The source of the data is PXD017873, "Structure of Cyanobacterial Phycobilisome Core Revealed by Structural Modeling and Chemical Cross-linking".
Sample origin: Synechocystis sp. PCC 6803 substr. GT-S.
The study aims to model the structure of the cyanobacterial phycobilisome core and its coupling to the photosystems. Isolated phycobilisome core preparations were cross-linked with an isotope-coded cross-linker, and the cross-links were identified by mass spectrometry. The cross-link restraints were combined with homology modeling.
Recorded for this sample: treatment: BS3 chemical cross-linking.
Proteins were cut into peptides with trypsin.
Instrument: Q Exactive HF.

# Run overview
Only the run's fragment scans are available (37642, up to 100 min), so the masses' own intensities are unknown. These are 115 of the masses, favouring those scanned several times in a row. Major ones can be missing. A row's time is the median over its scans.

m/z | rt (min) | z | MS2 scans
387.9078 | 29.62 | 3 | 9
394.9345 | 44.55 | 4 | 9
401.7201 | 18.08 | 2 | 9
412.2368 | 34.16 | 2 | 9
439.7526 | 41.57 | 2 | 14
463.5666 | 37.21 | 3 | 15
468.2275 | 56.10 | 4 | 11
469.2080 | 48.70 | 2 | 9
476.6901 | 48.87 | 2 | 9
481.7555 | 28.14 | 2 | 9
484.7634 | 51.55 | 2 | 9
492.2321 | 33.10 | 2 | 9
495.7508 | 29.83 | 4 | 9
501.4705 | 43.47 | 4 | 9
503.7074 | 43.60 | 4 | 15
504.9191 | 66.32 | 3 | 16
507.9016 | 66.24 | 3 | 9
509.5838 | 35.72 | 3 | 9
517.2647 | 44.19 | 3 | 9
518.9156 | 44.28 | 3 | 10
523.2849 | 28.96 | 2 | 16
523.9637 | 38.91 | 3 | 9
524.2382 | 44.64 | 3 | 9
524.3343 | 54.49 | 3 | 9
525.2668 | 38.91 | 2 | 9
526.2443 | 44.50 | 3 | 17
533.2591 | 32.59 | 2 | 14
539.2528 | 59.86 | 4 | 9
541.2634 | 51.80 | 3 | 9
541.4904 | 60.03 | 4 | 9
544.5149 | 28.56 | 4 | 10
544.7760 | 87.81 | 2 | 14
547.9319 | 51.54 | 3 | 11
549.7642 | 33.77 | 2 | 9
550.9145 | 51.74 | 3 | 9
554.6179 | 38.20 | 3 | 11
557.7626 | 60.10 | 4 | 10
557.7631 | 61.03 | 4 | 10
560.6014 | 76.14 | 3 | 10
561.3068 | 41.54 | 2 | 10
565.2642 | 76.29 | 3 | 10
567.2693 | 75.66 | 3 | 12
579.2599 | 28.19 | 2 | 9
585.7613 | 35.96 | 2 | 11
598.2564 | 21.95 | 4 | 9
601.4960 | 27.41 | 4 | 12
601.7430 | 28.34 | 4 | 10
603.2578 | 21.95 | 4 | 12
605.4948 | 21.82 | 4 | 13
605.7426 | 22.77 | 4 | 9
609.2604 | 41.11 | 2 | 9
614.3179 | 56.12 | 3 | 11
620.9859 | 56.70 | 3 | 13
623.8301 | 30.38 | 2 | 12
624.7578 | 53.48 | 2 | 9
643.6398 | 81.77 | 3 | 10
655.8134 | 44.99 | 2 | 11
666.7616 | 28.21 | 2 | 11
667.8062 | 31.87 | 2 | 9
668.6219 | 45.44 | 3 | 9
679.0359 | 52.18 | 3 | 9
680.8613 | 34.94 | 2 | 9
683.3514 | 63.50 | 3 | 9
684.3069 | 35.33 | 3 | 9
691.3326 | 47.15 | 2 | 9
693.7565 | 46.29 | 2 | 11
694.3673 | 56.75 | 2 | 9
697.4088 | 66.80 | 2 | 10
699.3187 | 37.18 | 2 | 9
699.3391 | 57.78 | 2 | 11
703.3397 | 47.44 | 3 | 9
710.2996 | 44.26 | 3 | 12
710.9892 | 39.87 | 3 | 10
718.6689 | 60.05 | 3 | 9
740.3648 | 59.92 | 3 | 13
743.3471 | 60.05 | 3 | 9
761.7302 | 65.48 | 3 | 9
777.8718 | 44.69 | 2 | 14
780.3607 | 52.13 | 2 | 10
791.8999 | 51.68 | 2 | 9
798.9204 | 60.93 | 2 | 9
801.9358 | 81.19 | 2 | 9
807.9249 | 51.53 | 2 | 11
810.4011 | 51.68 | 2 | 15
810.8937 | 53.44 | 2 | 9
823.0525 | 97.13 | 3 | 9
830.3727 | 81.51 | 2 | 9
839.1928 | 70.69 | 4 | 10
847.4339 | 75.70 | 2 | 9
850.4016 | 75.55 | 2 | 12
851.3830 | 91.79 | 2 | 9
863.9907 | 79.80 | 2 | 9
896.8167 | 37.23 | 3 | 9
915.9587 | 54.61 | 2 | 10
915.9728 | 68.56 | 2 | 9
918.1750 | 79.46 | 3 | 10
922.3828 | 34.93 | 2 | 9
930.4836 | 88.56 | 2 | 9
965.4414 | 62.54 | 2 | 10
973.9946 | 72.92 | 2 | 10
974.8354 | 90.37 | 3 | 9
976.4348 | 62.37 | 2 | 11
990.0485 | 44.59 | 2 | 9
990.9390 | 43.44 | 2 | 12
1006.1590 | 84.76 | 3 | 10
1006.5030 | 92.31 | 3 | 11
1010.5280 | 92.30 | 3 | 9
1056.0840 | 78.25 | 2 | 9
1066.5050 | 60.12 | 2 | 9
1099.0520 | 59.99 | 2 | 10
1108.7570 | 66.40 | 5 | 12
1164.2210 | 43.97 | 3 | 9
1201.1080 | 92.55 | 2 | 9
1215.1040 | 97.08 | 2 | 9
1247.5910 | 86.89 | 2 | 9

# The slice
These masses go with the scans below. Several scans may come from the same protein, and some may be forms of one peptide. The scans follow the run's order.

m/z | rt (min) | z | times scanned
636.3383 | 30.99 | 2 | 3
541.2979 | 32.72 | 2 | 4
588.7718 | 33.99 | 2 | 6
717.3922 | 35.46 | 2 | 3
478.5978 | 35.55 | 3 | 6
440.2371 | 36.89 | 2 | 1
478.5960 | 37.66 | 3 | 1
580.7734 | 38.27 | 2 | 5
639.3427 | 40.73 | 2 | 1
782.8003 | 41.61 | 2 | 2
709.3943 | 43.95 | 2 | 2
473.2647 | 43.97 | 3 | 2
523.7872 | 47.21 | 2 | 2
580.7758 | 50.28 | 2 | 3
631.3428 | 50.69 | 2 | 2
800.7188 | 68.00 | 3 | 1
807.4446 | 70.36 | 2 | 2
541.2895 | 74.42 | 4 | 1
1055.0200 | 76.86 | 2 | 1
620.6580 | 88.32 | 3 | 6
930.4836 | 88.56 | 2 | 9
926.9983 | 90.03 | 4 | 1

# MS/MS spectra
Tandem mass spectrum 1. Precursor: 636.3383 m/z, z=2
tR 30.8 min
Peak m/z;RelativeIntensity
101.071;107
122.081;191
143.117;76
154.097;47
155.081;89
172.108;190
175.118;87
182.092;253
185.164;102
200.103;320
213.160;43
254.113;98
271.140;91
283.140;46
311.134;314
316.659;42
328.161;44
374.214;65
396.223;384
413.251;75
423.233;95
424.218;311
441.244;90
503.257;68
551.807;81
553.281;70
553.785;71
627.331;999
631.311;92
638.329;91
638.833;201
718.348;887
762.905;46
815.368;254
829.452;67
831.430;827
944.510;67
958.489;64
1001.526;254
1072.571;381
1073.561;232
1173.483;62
First choice: QAAGIISQEAQR - 0.99
Fragment annotation:
ion	m/z
a1	101.071
a2	172.108
y1	175.118
b2-H2O	182.092
b2	200.103
b3-NH3	254.113
b3	271.140
b4-NH3	311.134
b4	328.161
y3	374.214
a5	413.251
b5-H2O	423.233
b5-NH3	424.218
b5	441.244
y4	503.257
parent-H2O(2+)	627.331
y5	631.311
y6	718.348
y7	831.430
y8	944.510
y9	1001.526
y10	1072.571

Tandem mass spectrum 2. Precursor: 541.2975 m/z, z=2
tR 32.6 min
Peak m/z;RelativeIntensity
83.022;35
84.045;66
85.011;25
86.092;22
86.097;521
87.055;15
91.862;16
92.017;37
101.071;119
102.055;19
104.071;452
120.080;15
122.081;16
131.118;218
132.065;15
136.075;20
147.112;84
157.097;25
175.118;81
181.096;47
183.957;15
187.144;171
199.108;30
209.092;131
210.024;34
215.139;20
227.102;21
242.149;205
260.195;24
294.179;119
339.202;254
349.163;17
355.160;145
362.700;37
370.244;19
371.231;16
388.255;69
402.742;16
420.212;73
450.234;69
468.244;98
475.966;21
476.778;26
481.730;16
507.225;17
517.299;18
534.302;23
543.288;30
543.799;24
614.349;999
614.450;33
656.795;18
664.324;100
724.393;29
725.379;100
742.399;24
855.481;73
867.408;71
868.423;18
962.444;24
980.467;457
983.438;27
First choice: EPLQPEQIK - 0.99
Fragment annotation:
ion	m/z
Imm-E-H2O	84.045
Imm-L/I	86.097
Imm-Q	101.071
a1	102.055
y1	147.112
a2	199.108
b2-H2O	209.092
b2	227.102
int LQ	242.149
y2	260.195
int PLQ	339.202
int QPE	355.160
y6-H2O(2+)	362.700
y3-H2O	370.244
y3-NH3	371.231
y3	388.255
b4-H2O	450.234
b4	468.244
y8(2+)	476.778
y4	517.299
y5	614.349
y6-H2O	724.393
y6-NH3	725.379
y6	742.399
y7	855.481

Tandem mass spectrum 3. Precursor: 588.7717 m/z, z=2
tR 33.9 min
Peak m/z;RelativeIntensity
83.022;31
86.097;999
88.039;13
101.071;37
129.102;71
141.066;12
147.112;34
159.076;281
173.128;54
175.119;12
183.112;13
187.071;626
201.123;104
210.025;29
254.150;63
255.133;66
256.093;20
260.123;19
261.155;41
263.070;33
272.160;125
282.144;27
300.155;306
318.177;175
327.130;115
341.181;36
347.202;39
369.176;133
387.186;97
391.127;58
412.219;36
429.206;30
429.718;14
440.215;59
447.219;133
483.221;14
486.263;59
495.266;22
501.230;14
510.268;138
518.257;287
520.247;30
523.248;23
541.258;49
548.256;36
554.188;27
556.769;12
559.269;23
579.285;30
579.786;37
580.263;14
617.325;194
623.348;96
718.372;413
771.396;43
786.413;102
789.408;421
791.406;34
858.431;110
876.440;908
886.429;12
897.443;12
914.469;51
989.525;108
First choice: M(+15.99)DQYIYTAR - 0.99
Fragment annotation:
ion	m/z
Imm-L/I	86.097
Imm-D	88.039
Imm-Q	101.071
y1	175.119
b2	263.070
b3-CH4SO	327.130
y3	347.202
b3	391.127
int YIY	440.215
y4	510.268
b4	554.188
parent-CH4SO(2+)	556.769
parent-NH3(2+)	580.263
y5	623.348
y6	786.413
y7-NH3	897.443
y7	914.469

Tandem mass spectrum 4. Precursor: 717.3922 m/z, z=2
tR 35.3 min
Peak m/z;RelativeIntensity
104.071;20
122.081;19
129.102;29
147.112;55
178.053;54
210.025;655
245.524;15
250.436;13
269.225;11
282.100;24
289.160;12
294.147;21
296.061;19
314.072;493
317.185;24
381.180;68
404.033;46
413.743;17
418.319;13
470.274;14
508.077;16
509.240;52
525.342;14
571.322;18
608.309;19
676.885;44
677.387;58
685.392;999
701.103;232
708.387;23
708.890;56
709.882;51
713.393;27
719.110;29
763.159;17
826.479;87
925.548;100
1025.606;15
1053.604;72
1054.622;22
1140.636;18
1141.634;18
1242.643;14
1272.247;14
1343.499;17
First choice: RAEISGVLVQSM(+15.99)K - 0.99
Fragment annotation:
ion	m/z
y1-H2O	129.102
y1	147.112
y2	294.147
y3-CH4SO	317.185
y3	381.180
b8(2+)	413.743
b4	470.274
y4	509.240
y5	608.309
parent-CH4SO(2+)	685.392
parent-H2O(2+)	708.387
b7	713.393
b8	826.479
b9	925.548
a10	1025.606
b10	1053.604
b11	1140.636
b11 iso1	1141.634

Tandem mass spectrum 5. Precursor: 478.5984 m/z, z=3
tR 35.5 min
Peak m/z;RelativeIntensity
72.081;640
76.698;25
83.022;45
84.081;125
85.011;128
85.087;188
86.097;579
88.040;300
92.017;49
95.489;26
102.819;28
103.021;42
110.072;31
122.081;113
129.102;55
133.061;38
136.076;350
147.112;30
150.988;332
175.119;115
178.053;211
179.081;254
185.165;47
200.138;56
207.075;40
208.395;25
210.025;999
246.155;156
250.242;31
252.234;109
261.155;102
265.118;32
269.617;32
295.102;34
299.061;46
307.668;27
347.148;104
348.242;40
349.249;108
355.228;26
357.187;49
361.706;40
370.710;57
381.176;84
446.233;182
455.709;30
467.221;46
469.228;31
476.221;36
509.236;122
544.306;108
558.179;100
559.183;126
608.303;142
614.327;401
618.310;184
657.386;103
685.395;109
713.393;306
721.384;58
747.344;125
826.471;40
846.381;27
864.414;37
Same neutral mass as scan 4, at another charge and at about the same time. Recurring here: that scan's b7, b8, y1, y3, y4 and y5.
First choice: RAEISGVLVQSM(+15.99)K - 0.99
Fragment annotation:
ion	m/z
Imm-V	72.081
Imm-K-NH3	84.081
Imm-L/I	86.097
y1-H2O	129.102
y1	147.112
b6(2+)	307.668
b3	357.187
y3	381.176
y4	509.236
y5-CH4SO	544.306
y5	608.303
b6	614.327
y6-CH4SO	657.386
a7	685.395
b7	713.393
y6	721.384
b8	826.471

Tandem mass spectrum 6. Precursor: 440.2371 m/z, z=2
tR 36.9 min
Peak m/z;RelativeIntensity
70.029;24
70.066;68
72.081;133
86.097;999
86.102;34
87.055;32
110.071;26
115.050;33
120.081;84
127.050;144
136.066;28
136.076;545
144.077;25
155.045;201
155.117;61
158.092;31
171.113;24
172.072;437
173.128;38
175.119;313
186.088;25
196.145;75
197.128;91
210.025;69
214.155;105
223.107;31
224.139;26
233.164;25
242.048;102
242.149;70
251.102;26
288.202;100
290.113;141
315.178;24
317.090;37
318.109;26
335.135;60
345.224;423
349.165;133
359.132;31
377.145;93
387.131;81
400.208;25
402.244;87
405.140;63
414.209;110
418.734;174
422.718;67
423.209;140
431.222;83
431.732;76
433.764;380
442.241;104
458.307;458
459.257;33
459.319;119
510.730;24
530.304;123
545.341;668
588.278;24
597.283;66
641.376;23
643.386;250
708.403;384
First choice: GNYSLGIR - 0.99
Fragment annotation:
ion	m/z
Imm-L/I	86.097
Imm-N	87.055
Imm-Y	136.076
a2	144.077
b2-NH3	155.045
y1-NH3	158.092
int LG	171.113
b2	172.072
y1	175.119
int YS-CO	223.107
int YS	251.102
y2	288.202
b3-NH3	318.109
b3	335.135
y3	345.224
b4-NH3	405.140
y4	458.307
y5	545.341
y6	708.403

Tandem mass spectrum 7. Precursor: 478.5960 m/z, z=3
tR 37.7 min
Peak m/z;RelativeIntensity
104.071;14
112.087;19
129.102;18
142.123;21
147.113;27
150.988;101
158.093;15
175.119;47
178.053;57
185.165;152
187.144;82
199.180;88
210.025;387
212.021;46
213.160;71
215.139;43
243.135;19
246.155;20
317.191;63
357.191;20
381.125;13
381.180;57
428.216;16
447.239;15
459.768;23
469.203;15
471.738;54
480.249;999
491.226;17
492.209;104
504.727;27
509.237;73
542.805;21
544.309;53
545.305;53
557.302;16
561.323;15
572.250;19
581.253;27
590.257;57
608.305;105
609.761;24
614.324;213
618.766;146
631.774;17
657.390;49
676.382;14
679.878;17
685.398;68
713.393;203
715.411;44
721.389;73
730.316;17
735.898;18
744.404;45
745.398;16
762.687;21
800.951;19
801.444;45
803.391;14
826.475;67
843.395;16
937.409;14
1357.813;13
The same neutral mass as scan 4, at another charge, but 2 min later. The peaks in common include scan 4's b7, b8, y1, y3, y4 and y5.
First choice: RAEISGVLVQSM(+15.99)K - 0.99
Fragment annotation:
ion	m/z
Imm-R-NH3	112.087
y1-H2O	129.102
y1	147.113
b3	357.191
y3	381.180
y4-H2O	491.226
y4-NH3	492.209
y4	509.237
y5-CH4SO	544.309
b5	557.302
y5	608.305
b6	614.324
y6-CH4SO	657.390
a7	685.398
b7	713.393
y6	721.389
b8	826.475

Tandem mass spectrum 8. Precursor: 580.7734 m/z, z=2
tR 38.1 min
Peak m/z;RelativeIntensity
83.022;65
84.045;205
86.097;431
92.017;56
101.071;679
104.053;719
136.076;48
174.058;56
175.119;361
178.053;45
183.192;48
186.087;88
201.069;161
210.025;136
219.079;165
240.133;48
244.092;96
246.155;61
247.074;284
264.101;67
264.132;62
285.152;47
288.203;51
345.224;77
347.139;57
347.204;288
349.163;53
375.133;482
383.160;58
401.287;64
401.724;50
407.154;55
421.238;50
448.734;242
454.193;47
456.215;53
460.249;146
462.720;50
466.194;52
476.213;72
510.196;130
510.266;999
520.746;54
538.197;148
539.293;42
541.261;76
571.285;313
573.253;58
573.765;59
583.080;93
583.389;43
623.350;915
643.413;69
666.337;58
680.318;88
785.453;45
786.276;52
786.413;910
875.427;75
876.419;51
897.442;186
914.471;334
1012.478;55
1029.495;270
Compared with scan 3, this peptide measures about 16.00 Da lighter. Recurring here: scan 3's y1, y3, y4, y5, y6 and y7. Moved by the same mass: that scan's b2 to 247.074, b3 to 375.133, b4 to 538.197.
First choice: MDQYIYTAR - 0.99
Fragment annotation:
ion	m/z
Imm-Q-NH3	84.045
Imm-L/I	86.097
Imm-Q	101.071
Imm-M	104.053
Imm-Y	136.076
y1	175.119
a2	219.079
int DQ	244.092
y2	246.155
b2	247.074
a3	347.139
y3	347.204
b3	375.133
int DQY	407.154
y7-H2O(2+)	448.734
y4	510.266
b4	538.197
int YIYT	541.261
y5	623.350
y6	786.413
y7-NH3	897.442
y7	914.471
y8-NH3	1012.478
y8	1029.495

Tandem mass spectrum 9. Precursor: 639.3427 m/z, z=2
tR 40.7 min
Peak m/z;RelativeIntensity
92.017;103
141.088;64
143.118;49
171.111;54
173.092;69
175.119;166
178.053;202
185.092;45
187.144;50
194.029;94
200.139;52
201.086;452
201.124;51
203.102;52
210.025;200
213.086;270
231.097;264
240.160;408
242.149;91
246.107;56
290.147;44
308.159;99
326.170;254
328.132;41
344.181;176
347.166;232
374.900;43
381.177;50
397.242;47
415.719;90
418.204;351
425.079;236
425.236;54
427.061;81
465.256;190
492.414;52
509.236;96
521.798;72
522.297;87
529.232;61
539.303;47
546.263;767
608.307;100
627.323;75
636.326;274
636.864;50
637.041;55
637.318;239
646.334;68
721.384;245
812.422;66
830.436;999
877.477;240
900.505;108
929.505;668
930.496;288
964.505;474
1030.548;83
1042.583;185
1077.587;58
Compared with scan 7, this peptide measures about 156.10 Da lighter. Shared peaks include scan 7's y3, y4, y5 and y6.
First choice: AEISGVLVQSM(+15.99)K - 0.99
Fragment annotation:
ion	m/z
a2	173.092
b2	201.086
y3	381.177
y4	509.236
y10(2+)	539.303
y5	608.307
y6	721.384
y8	877.477
y9-CH4SO	900.505
y9	964.505
y10	1077.587

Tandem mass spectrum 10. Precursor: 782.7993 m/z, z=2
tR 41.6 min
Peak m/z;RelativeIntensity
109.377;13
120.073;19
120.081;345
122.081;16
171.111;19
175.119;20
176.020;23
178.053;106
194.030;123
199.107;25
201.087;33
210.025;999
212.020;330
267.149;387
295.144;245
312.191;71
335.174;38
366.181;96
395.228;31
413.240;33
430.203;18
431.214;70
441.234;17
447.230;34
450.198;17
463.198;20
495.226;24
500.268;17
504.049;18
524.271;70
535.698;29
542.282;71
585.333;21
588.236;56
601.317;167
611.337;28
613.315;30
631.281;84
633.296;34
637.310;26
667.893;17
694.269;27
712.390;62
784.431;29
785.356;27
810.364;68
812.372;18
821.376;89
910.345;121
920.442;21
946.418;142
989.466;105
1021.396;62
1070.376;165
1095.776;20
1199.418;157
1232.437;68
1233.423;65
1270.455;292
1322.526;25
First choice: FFAEC(+57.02)SEDEDGMK - 0.99
Fragment annotation:
ion	m/z
Imm-F	120.081
a2	267.149
b2	295.144
y3	335.174
b3	366.181
y4	450.198
b4	495.226
y6	694.269
y8	910.345
y9	1070.376
y10	1199.418
y11	1270.455

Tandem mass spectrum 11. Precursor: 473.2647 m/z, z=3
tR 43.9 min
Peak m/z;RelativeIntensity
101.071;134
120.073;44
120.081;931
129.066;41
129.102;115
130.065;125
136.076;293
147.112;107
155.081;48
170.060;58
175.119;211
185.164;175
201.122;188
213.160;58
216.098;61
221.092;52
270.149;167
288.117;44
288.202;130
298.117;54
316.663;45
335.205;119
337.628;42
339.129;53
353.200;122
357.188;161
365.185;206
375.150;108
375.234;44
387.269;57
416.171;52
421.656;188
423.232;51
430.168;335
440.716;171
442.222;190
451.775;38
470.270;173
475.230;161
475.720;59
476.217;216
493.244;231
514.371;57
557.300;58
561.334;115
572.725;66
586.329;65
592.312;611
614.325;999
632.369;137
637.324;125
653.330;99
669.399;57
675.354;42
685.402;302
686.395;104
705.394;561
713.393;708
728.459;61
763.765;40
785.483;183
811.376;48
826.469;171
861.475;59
Against scan 7, this peptide measures about 15.99 Da lighter. Shared peaks include scan 7's b3, b5, b6, b7, b8 and y1. Shifted by that mass: that scan's y3 to 365.185, y4 to 493.244, y5 to 592.312, y6 to 705.394.
First choice: RAEISGVLVQSMK - 0.99
Fragment annotation:
ion	m/z
Imm-Q	101.071
y1-H2O	129.102
y1	147.112
int VL-CO	185.164
int IS	201.122
int VL	213.160
int QS	216.098
b5-H2O(2+)	270.149
y6(2+)	353.200
b3	357.188
y3	365.185
b4	470.270
y4-H2O	475.230
y4-NH3	476.217
y4	493.244
b5	557.300
a6	586.329
y5	592.312
b6	614.325
a7	685.402
y6	705.394
b7	713.393
b8	826.469
y8	861.475

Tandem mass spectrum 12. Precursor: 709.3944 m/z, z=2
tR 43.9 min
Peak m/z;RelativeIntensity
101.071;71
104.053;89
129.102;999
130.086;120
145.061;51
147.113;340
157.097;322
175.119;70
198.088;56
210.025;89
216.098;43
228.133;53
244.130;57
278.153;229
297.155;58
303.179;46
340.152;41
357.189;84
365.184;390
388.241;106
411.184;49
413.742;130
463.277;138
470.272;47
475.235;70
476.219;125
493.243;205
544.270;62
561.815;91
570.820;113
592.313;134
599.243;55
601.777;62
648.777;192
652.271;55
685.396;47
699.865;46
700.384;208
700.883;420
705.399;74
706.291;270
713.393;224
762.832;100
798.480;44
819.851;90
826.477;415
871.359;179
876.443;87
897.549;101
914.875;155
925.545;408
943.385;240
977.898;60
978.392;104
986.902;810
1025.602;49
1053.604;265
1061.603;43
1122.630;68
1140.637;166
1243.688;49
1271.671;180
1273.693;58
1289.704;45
Same neutral mass as scan 11, at another charge and at about the same time. Shared peaks include that scan's b4, b7, b8, y1, y3, y4, y5 and y6.
First choice: RAEISGVLVQSMK - 0.99
Fragment annotation:
ion	m/z
Imm-Q	101.071
Imm-M	104.053
y1-H2O	129.102
y1-NH3	130.086
int SG	145.061
y1	147.113
int GV	157.097
int QS-H2O	198.088
int QS	216.098
int VQ	228.133
int SGV	244.130
y2	278.153
b3	357.189
y3	365.184
b8(2+)	413.742
b9(2+)	463.277
b4	470.272
y4-H2O	475.235
y4-NH3	476.219
y4	493.243
b11-H2O(2+)	561.815
b11(2+)	570.820
y5	592.313
a7	685.396
parent-H2O(2+)	700.384
parent-NH3(2+)	700.883
y6	705.399
b7	713.393
a8	798.480
b8	826.477
a9	897.549
b9	925.545
a10	1025.602
b10	1053.604
y10	1061.603
b11-H2O	1122.630
b11	1140.637
a12	1243.688
b12	1271.671

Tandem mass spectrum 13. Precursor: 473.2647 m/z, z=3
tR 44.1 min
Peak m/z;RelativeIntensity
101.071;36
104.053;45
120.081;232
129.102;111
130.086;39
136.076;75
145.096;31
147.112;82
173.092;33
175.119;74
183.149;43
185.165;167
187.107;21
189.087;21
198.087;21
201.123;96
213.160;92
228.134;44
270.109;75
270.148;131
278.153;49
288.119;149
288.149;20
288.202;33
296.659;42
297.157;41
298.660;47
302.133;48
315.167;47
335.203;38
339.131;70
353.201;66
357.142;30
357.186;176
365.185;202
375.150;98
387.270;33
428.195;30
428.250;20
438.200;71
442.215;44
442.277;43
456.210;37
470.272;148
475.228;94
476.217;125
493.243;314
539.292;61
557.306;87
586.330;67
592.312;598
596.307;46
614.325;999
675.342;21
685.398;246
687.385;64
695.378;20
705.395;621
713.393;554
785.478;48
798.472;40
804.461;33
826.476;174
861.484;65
The same precursor as scan 11 and at about the same time. Shared peaks include scan 11's b8, y1, y3, y4, y5, y6, y6(2+) and y8.
First choice: RAEISGVLVQSMK - 0.99
Fragment annotation:
ion	m/z
Imm-Q	101.071
Imm-M	104.053
y1-H2O	129.102
y1-NH3	130.086
y1	147.112
int VL-CO	185.165
int IS	201.123
int VL	213.160
int VQ	228.134
b5-H2O(2+)	270.148
y2	278.153
y5-NH3(2+)	288.149
y5(2+)	296.659
int VQS-H2O	297.157
b6-H2O(2+)	298.660
int VQS	315.167
y6(2+)	353.201
b3	357.186
y3	365.185
int LVQS	428.250
a4	442.277
b4	470.272
y4-H2O	475.228
y4-NH3	476.217
y4	493.243
b5-H2O	539.292
b5	557.306
a6	586.330
y5	592.312
b6	614.325
a7	685.398
y6-H2O	687.385
b7-H2O	695.378
y6	705.395
b7	713.393
y7	804.461
b8	826.476
y8	861.484

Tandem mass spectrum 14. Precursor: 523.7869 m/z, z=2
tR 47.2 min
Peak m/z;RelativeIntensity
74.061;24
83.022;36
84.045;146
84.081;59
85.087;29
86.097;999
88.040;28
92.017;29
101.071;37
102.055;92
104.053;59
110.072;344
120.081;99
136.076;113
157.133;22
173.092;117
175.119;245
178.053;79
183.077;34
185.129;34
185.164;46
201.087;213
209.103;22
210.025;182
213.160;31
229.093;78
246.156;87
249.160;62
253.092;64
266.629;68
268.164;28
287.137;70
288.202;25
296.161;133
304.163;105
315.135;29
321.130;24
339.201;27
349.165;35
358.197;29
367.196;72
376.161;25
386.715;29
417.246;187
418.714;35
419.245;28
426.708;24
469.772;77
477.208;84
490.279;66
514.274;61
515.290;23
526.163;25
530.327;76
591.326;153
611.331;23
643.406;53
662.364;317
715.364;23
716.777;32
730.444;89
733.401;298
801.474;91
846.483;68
First choice: EALAATAMLR - 0.99
Fragment annotation:
ion	m/z
Imm-T	74.061
Imm-E-H2O	84.045
Imm-L/I	86.097
a1	102.055
Imm-M	104.053
int AL-CO	157.133
a2	173.092
y1	175.119
b2-H2O	183.077
int AL	185.129
b2	201.087
y2	288.202
b3-H2O	296.161
y7-H2O(2+)	358.197
b4-H2O	367.196
y3	419.245
y4	490.279
y5	591.326
y6	662.364
y7	733.401
y8	846.483

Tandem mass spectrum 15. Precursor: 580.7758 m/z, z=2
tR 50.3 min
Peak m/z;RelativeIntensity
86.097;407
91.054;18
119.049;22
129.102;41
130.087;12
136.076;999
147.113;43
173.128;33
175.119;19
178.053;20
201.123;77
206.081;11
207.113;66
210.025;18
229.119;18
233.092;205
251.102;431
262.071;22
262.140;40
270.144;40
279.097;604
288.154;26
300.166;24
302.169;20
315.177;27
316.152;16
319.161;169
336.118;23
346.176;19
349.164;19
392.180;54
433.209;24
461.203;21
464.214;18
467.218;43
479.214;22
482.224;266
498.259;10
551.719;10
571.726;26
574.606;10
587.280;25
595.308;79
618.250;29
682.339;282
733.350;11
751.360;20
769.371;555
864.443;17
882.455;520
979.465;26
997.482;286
First choice: YDLSSIYGDK - 0.99
Fragment annotation:
ion	m/z
Imm-L/I	86.097
y1-H2O	129.102
y1-NH3	130.087
Imm-Y	136.076
y1	147.113
int LS-CO	173.128
int LS	201.123
int DL	229.119
a2	251.102
y2	262.140
int LSS-H2O	270.144
b2	279.097
int LSS	288.154
int DLS	316.152
y3	319.161
int YGD	336.118
b3	392.180
b4-H2O	461.203
y4-H2O	464.214
b4	479.214
y4	482.224
y5	595.308
y6	682.339
y7-H2O	751.360
y7	769.371
y8-H2O	864.443
y8	882.455
y9-H2O	979.465
y9	997.482

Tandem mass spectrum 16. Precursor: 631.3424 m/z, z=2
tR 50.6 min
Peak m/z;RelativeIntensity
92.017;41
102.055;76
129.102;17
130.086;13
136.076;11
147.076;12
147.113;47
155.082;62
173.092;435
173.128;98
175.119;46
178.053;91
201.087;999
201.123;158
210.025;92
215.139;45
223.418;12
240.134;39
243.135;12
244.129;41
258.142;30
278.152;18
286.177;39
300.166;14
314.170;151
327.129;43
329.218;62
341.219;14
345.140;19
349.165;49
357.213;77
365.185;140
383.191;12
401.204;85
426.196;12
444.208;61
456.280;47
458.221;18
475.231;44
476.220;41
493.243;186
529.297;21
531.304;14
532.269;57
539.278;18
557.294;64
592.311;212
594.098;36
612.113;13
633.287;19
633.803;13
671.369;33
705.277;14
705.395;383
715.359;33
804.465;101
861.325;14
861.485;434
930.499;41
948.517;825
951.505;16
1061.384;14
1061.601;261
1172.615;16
Against scan 9, the neutral mass is about 16.00 Da lighter. The peaks in common include that scan's b2. Shifted by that mass: that scan's y3 to 365.185, y4 to 493.243, y5 to 592.311, y6 to 705.395, y8 to 861.485.
First choice: AEISGVLVQSMK - 0.99
Fragment annotation:
ion	m/z
Imm-E	102.055
y1-H2O	129.102
y1-NH3	130.086
y1	147.113
a2	173.092
int IS-CO	173.128
b2	201.087
int IS	201.123
int EI-CO	215.139
int ISG-H2O	240.134
int EI	243.135
int SGV	244.129
int ISG	258.142
y2	278.152
a3	286.177
b3	314.170
int LVQ	341.219
int ISGV	357.213
y3	365.185
b4-H2O	383.191
b4	401.204
b5	458.221
y4-H2O	475.231
y4-NH3	476.220
y4	493.243
a6	529.297
y10(2+)	531.304
b6-H2O	539.278
b6	557.294
y5	592.311
y6	705.395
y7	804.465
y8	861.485
y9-H2O	930.499
y9	948.517
y10	1061.601

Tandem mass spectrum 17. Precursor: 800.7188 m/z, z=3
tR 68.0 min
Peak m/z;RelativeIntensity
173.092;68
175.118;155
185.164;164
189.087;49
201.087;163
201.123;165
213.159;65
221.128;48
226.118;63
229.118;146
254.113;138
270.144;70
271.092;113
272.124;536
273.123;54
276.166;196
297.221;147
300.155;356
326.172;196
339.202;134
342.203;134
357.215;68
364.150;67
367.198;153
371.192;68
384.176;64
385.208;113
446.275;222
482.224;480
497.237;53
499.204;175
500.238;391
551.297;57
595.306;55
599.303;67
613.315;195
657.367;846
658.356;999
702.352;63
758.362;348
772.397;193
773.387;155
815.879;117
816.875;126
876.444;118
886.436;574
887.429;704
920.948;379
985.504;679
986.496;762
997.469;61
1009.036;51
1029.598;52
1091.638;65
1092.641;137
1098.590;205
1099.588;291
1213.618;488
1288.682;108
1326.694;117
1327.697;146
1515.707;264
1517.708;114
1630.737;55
First choice: STVTGNPLDPTELNQMHGFWR - 0.90
Fragment annotation:
ion	m/z
y1	175.118
b2	189.087
b3-H2O	270.144
b4-H2O	371.192
y5	702.352
y12(2+)	758.362
y13(2+)	815.879
y15(2+)	920.948
y17-H2O(2+)	997.469
y12	1515.707
y13	1630.737
Likely co-fragmented peptide: EAALDIVNDPNGITR (2+, m/z 799.41): b2 201.087, b3 272.124, y2 276.166, b4 385.208, y4 446.275, b5 500.238, y6 657.367, y7 772.397, y8 886.436, y9 985.504, y10 1098.590, y11 1213.618, y12 1326.694

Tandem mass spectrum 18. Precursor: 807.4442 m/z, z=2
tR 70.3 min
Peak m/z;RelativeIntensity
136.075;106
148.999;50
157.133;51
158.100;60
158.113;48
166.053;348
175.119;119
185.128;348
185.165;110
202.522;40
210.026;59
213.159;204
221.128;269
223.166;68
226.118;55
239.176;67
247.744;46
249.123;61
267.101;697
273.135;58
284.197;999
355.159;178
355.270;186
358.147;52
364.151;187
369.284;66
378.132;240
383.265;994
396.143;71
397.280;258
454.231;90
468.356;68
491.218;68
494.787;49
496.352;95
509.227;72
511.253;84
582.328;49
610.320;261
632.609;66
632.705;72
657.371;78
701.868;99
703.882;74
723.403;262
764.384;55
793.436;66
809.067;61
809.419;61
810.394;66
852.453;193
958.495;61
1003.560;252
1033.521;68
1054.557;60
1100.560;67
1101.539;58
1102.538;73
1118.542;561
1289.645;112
First choice: ALVVIPAGEVGVIETM(+15.99) - 0.99
Fragment annotation:
ion	m/z
a2	157.133
y1	166.053
b2	185.128
int LV-CO	185.165
int LV	213.159
int PAG	226.118
y2	267.101
b3	284.197
int PAGE	355.159
a4	355.270
y3-H2O	378.132
b4	383.265
y3	396.143
int PAGEV	454.231
a5	468.356
y4-H2O	491.218
b5	496.352
y4	509.227
int PAGEVG	511.253
y7	764.384
y11	1118.542

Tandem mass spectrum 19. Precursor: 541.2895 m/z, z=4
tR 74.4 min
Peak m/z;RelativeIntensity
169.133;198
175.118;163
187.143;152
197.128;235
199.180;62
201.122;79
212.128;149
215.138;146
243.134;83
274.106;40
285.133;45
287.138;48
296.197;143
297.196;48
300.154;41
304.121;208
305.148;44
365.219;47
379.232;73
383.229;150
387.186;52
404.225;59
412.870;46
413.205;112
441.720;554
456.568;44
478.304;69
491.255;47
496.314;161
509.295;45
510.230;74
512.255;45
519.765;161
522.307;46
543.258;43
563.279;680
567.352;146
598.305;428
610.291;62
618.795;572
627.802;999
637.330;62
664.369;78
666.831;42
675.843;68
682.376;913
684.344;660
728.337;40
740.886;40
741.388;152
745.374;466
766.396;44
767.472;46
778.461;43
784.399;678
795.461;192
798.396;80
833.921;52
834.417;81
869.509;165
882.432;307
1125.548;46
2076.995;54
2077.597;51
First choice: PVVSLADLLESGVHFGHQTR - 0.99
Fragment annotation:
ion	m/z
a2	169.133
y1	175.118
b2	197.128
int SL	201.122
int LE-CO	215.138
int LE	243.134
int ESG	274.106
int HF	285.133
b3	296.197
int LAD	300.154
b4-H2O	365.219
b4	383.229
int SLAD	387.186
y3	404.225
y7(2+)	441.720
y12(3+)	456.568
b5-H2O	478.304
y8(2+)	491.255
b5	496.314
y9(2+)	519.765
y10(2+)	563.279
b6	567.352
y5	598.305
y11-H2O(2+)	618.795
y11(2+)	627.802
b7-H2O	664.369
b7	682.376
y12(2+)	684.344
y13(2+)	740.886
y6	745.374
b8	795.461
y14(2+)	798.396
y15(2+)	833.921
y15(2+) iso1	834.417
y7	882.432
y10	1125.548

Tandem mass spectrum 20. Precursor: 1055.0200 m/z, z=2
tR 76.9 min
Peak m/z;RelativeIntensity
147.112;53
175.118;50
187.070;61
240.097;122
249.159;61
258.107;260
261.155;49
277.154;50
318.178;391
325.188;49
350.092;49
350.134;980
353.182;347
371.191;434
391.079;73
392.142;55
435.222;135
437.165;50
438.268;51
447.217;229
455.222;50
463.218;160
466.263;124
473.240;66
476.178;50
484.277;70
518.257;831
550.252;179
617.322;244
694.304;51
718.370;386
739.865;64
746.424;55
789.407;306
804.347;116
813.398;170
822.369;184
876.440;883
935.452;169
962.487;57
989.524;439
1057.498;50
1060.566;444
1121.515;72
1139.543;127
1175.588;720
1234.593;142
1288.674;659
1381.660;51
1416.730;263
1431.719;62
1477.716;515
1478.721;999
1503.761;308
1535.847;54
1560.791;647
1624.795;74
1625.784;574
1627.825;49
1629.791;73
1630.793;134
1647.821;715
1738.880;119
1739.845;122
First choice: EQLIFPEIDYDTIDQ(+0.98)IR - 0.75; or something unlisted - 0.25
Fragment annotation:
ion	m/z
y1	175.118
b2-H2O	240.097
b2	258.107
b3-H2O	353.182
b3	371.191
b4-H2O	466.263
b4	484.277
y12(2+)	739.865
y6	746.424
y13(2+)	813.398
y9-H2O	1121.515
y9	1139.543
y10-H2O	1234.593
y11	1381.660
y12	1478.721
b13-NH3	1560.791
y13	1625.784
y14	1738.880

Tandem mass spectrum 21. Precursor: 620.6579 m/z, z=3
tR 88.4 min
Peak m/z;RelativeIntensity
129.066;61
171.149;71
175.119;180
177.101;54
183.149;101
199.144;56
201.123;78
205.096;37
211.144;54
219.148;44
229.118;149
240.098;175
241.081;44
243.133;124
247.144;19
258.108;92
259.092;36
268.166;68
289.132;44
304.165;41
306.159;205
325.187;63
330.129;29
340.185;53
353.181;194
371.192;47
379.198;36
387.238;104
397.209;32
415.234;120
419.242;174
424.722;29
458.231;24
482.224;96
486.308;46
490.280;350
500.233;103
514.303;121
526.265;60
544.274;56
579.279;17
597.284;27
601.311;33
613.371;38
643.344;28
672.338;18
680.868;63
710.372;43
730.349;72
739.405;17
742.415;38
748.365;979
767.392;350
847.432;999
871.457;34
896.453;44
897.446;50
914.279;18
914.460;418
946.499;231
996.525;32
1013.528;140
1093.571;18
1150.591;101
First choice: EQLEPLGFVVEEALMR - 0.99
Fragment annotation:
ion	m/z
int VV-CO	171.149
y1	175.119
int GF-CO	177.101
int PL-CO	183.149
int VV	199.144
int VE-CO	201.123
int GF	205.096
int PL	211.144
int FV-CO	219.148
int VE	229.118
b2-H2O	240.098
b2-NH3	241.081
int LE	243.133
int FV	247.144
b2	258.108
int EE	259.092
int PLG	268.166
y2-NH3	289.132
int GFV	304.165
y2	306.159
int EEA	330.129
int LEP	340.185
b3-H2O	353.181
b3	371.192
int EPLG	397.209
int PLGF	415.234
y3	419.242
b4-H2O	482.224
y4	490.280
b4	500.233
int PLGFV	514.303
b5-H2O	579.279
b5	597.284
y5-H2O	601.311
int PLGFVV	613.371
y12(2+)	680.868
b6	710.372
y6-H2O	730.349
y6	748.365
b7	767.392
y7	847.432
b8-H2O	896.453
b8	914.460
y8	946.499
b9	1013.528
y9	1093.571
y10	1150.591

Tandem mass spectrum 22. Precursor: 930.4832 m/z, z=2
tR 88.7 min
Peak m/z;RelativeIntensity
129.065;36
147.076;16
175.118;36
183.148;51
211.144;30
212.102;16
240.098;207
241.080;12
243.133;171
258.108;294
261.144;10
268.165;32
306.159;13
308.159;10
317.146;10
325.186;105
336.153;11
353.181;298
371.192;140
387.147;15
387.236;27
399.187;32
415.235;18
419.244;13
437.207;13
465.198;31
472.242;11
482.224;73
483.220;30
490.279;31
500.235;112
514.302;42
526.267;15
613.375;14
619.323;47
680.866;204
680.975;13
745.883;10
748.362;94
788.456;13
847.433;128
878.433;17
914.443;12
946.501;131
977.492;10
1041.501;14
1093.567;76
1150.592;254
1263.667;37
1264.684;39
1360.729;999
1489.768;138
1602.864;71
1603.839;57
The same neutral mass as scan 21, at another charge and at about the same time. The peaks in common include scan 21's y3, y4, y6, y7, y8, y9, y10 and y12(2+).
First choice: EQLEPLGFVVEEALMR - 0.99
Fragment annotation:
ion	m/z
y1	175.118
int PL-CO	183.148
int PL	211.144
b2-H2O	240.098
b2-NH3	241.080
int LE	243.133
b2	258.108
int PLG	268.165
y2	306.159
b3-H2O	353.181
b3	371.192
int PLGF	415.235
y3	419.244
a4	472.242
b4-H2O	482.224
y4	490.279
b4	500.235
int PLGFV	514.302
y5	619.323
y12(2+)	680.866
y6	748.362
y7	847.433
y8	946.501
y9	1093.567
y10	1150.592
y11	1263.667
y12	1360.729
y13	1489.768
y14	1602.864

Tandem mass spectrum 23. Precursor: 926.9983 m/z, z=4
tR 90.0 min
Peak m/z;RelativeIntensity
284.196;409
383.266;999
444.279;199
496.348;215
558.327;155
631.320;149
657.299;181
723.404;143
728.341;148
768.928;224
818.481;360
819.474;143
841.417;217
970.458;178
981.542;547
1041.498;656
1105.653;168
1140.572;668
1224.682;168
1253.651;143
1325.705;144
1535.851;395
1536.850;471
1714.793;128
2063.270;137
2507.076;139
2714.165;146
Against scan 18, this peptide measures about 2091.09 Da heavier. Shared peaks include scan 18's b3, b4 and b5.
First choice: ALVVIPAGEVGVIETM(+15.99)GTVDTTPLTSGVYFLNPLSK - 0.90
Fragment annotation:
ion	m/z
b3	284.196
b4	383.266
y4	444.279
b5	496.348
y5	558.327
y7	818.481
y8	981.542
b12	1105.653
y11	1224.682
y12	1325.705
y14	1535.851
y14 iso1	1536.850

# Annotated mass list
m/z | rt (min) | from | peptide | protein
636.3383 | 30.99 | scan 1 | QAAGIISQEAQR | rpsB
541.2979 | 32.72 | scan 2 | EPLQPEQIK | slr0453
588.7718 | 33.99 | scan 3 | M(+15.99)DQYIYTAR | rpsB
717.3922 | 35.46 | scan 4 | RAEISGVLVQSM(+15.99)K | Slr1768 protein (P73049)
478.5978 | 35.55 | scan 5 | RAEISGVLVQSM(+15.99)K | Slr1768 protein (P73049)
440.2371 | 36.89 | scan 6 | GNYSLGIR | rplE
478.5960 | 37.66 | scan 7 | RAEISGVLVQSM(+15.99)K | Slr1768 protein (P73049)
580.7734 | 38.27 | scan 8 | MDQYIYTAR | rpsB
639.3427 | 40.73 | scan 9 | AEISGVLVQSM(+15.99)K | Slr1768 protein (P73049)
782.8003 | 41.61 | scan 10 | FFAEC(+57.02)SEDEDGMK | slr0453
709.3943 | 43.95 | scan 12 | RAEISGVLVQSMK | Slr1768 protein (P73049)
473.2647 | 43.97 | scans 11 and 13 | RAEISGVLVQSMK | Slr1768 protein (P73049)
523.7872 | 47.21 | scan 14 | EALAATAMLR | slr0453
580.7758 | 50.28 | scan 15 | YDLSSIYGDK | Slr1768 protein (P73049)
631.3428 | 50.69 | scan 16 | AEISGVLVQSMK | Slr1768 protein (P73049)
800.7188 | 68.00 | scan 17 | STVTGNPLDPTELNQMHGFWR | slr0453
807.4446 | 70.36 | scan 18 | ALVVIPAGEVGVIETM(+15.99) | Slr1768 protein (P73049)
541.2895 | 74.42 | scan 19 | PVVSLADLLESGVHFGHQTR | rpsB
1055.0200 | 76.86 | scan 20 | EQLIFPEIDYDTIDQ(+0.98)IR (uncertain) | rplE, if the peptide is right
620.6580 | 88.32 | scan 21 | EQLEPLGFVVEEALMR | Slr1768 protein (P73049)
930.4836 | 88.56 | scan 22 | EQLEPLGFVVEEALMR | Slr1768 protein (P73049)
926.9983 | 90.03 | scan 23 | ALVVIPAGEVGVIETM(+15.99)GTVDTTPLTSGVYFLNPLSK | Slr1768 protein (P73049)

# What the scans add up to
- Scans 1, 3, 8 and 19: 3 peptides of Small ribosomal subunit protein uS2 (rpsB, P74071). These scans cover residues 2-21, 27-35 and 75-86 of its 269 residues.
- Scans 2, 10, 14 and 17: 4 peptides of Probable phosphoketolase (slr0453, P74690). These scans cover residues 16-36, 56-64, 121-133 and 650-659 of its 805 residues.
- Scans 4, 5, 7, 9, 11, 12, 13, 15, 16, 18, 21, 22 and 23: 6 peptides of Slr1768 protein (slr1768, P73049). These scans cover residues 55-90 and 162-200 of its 298 residues.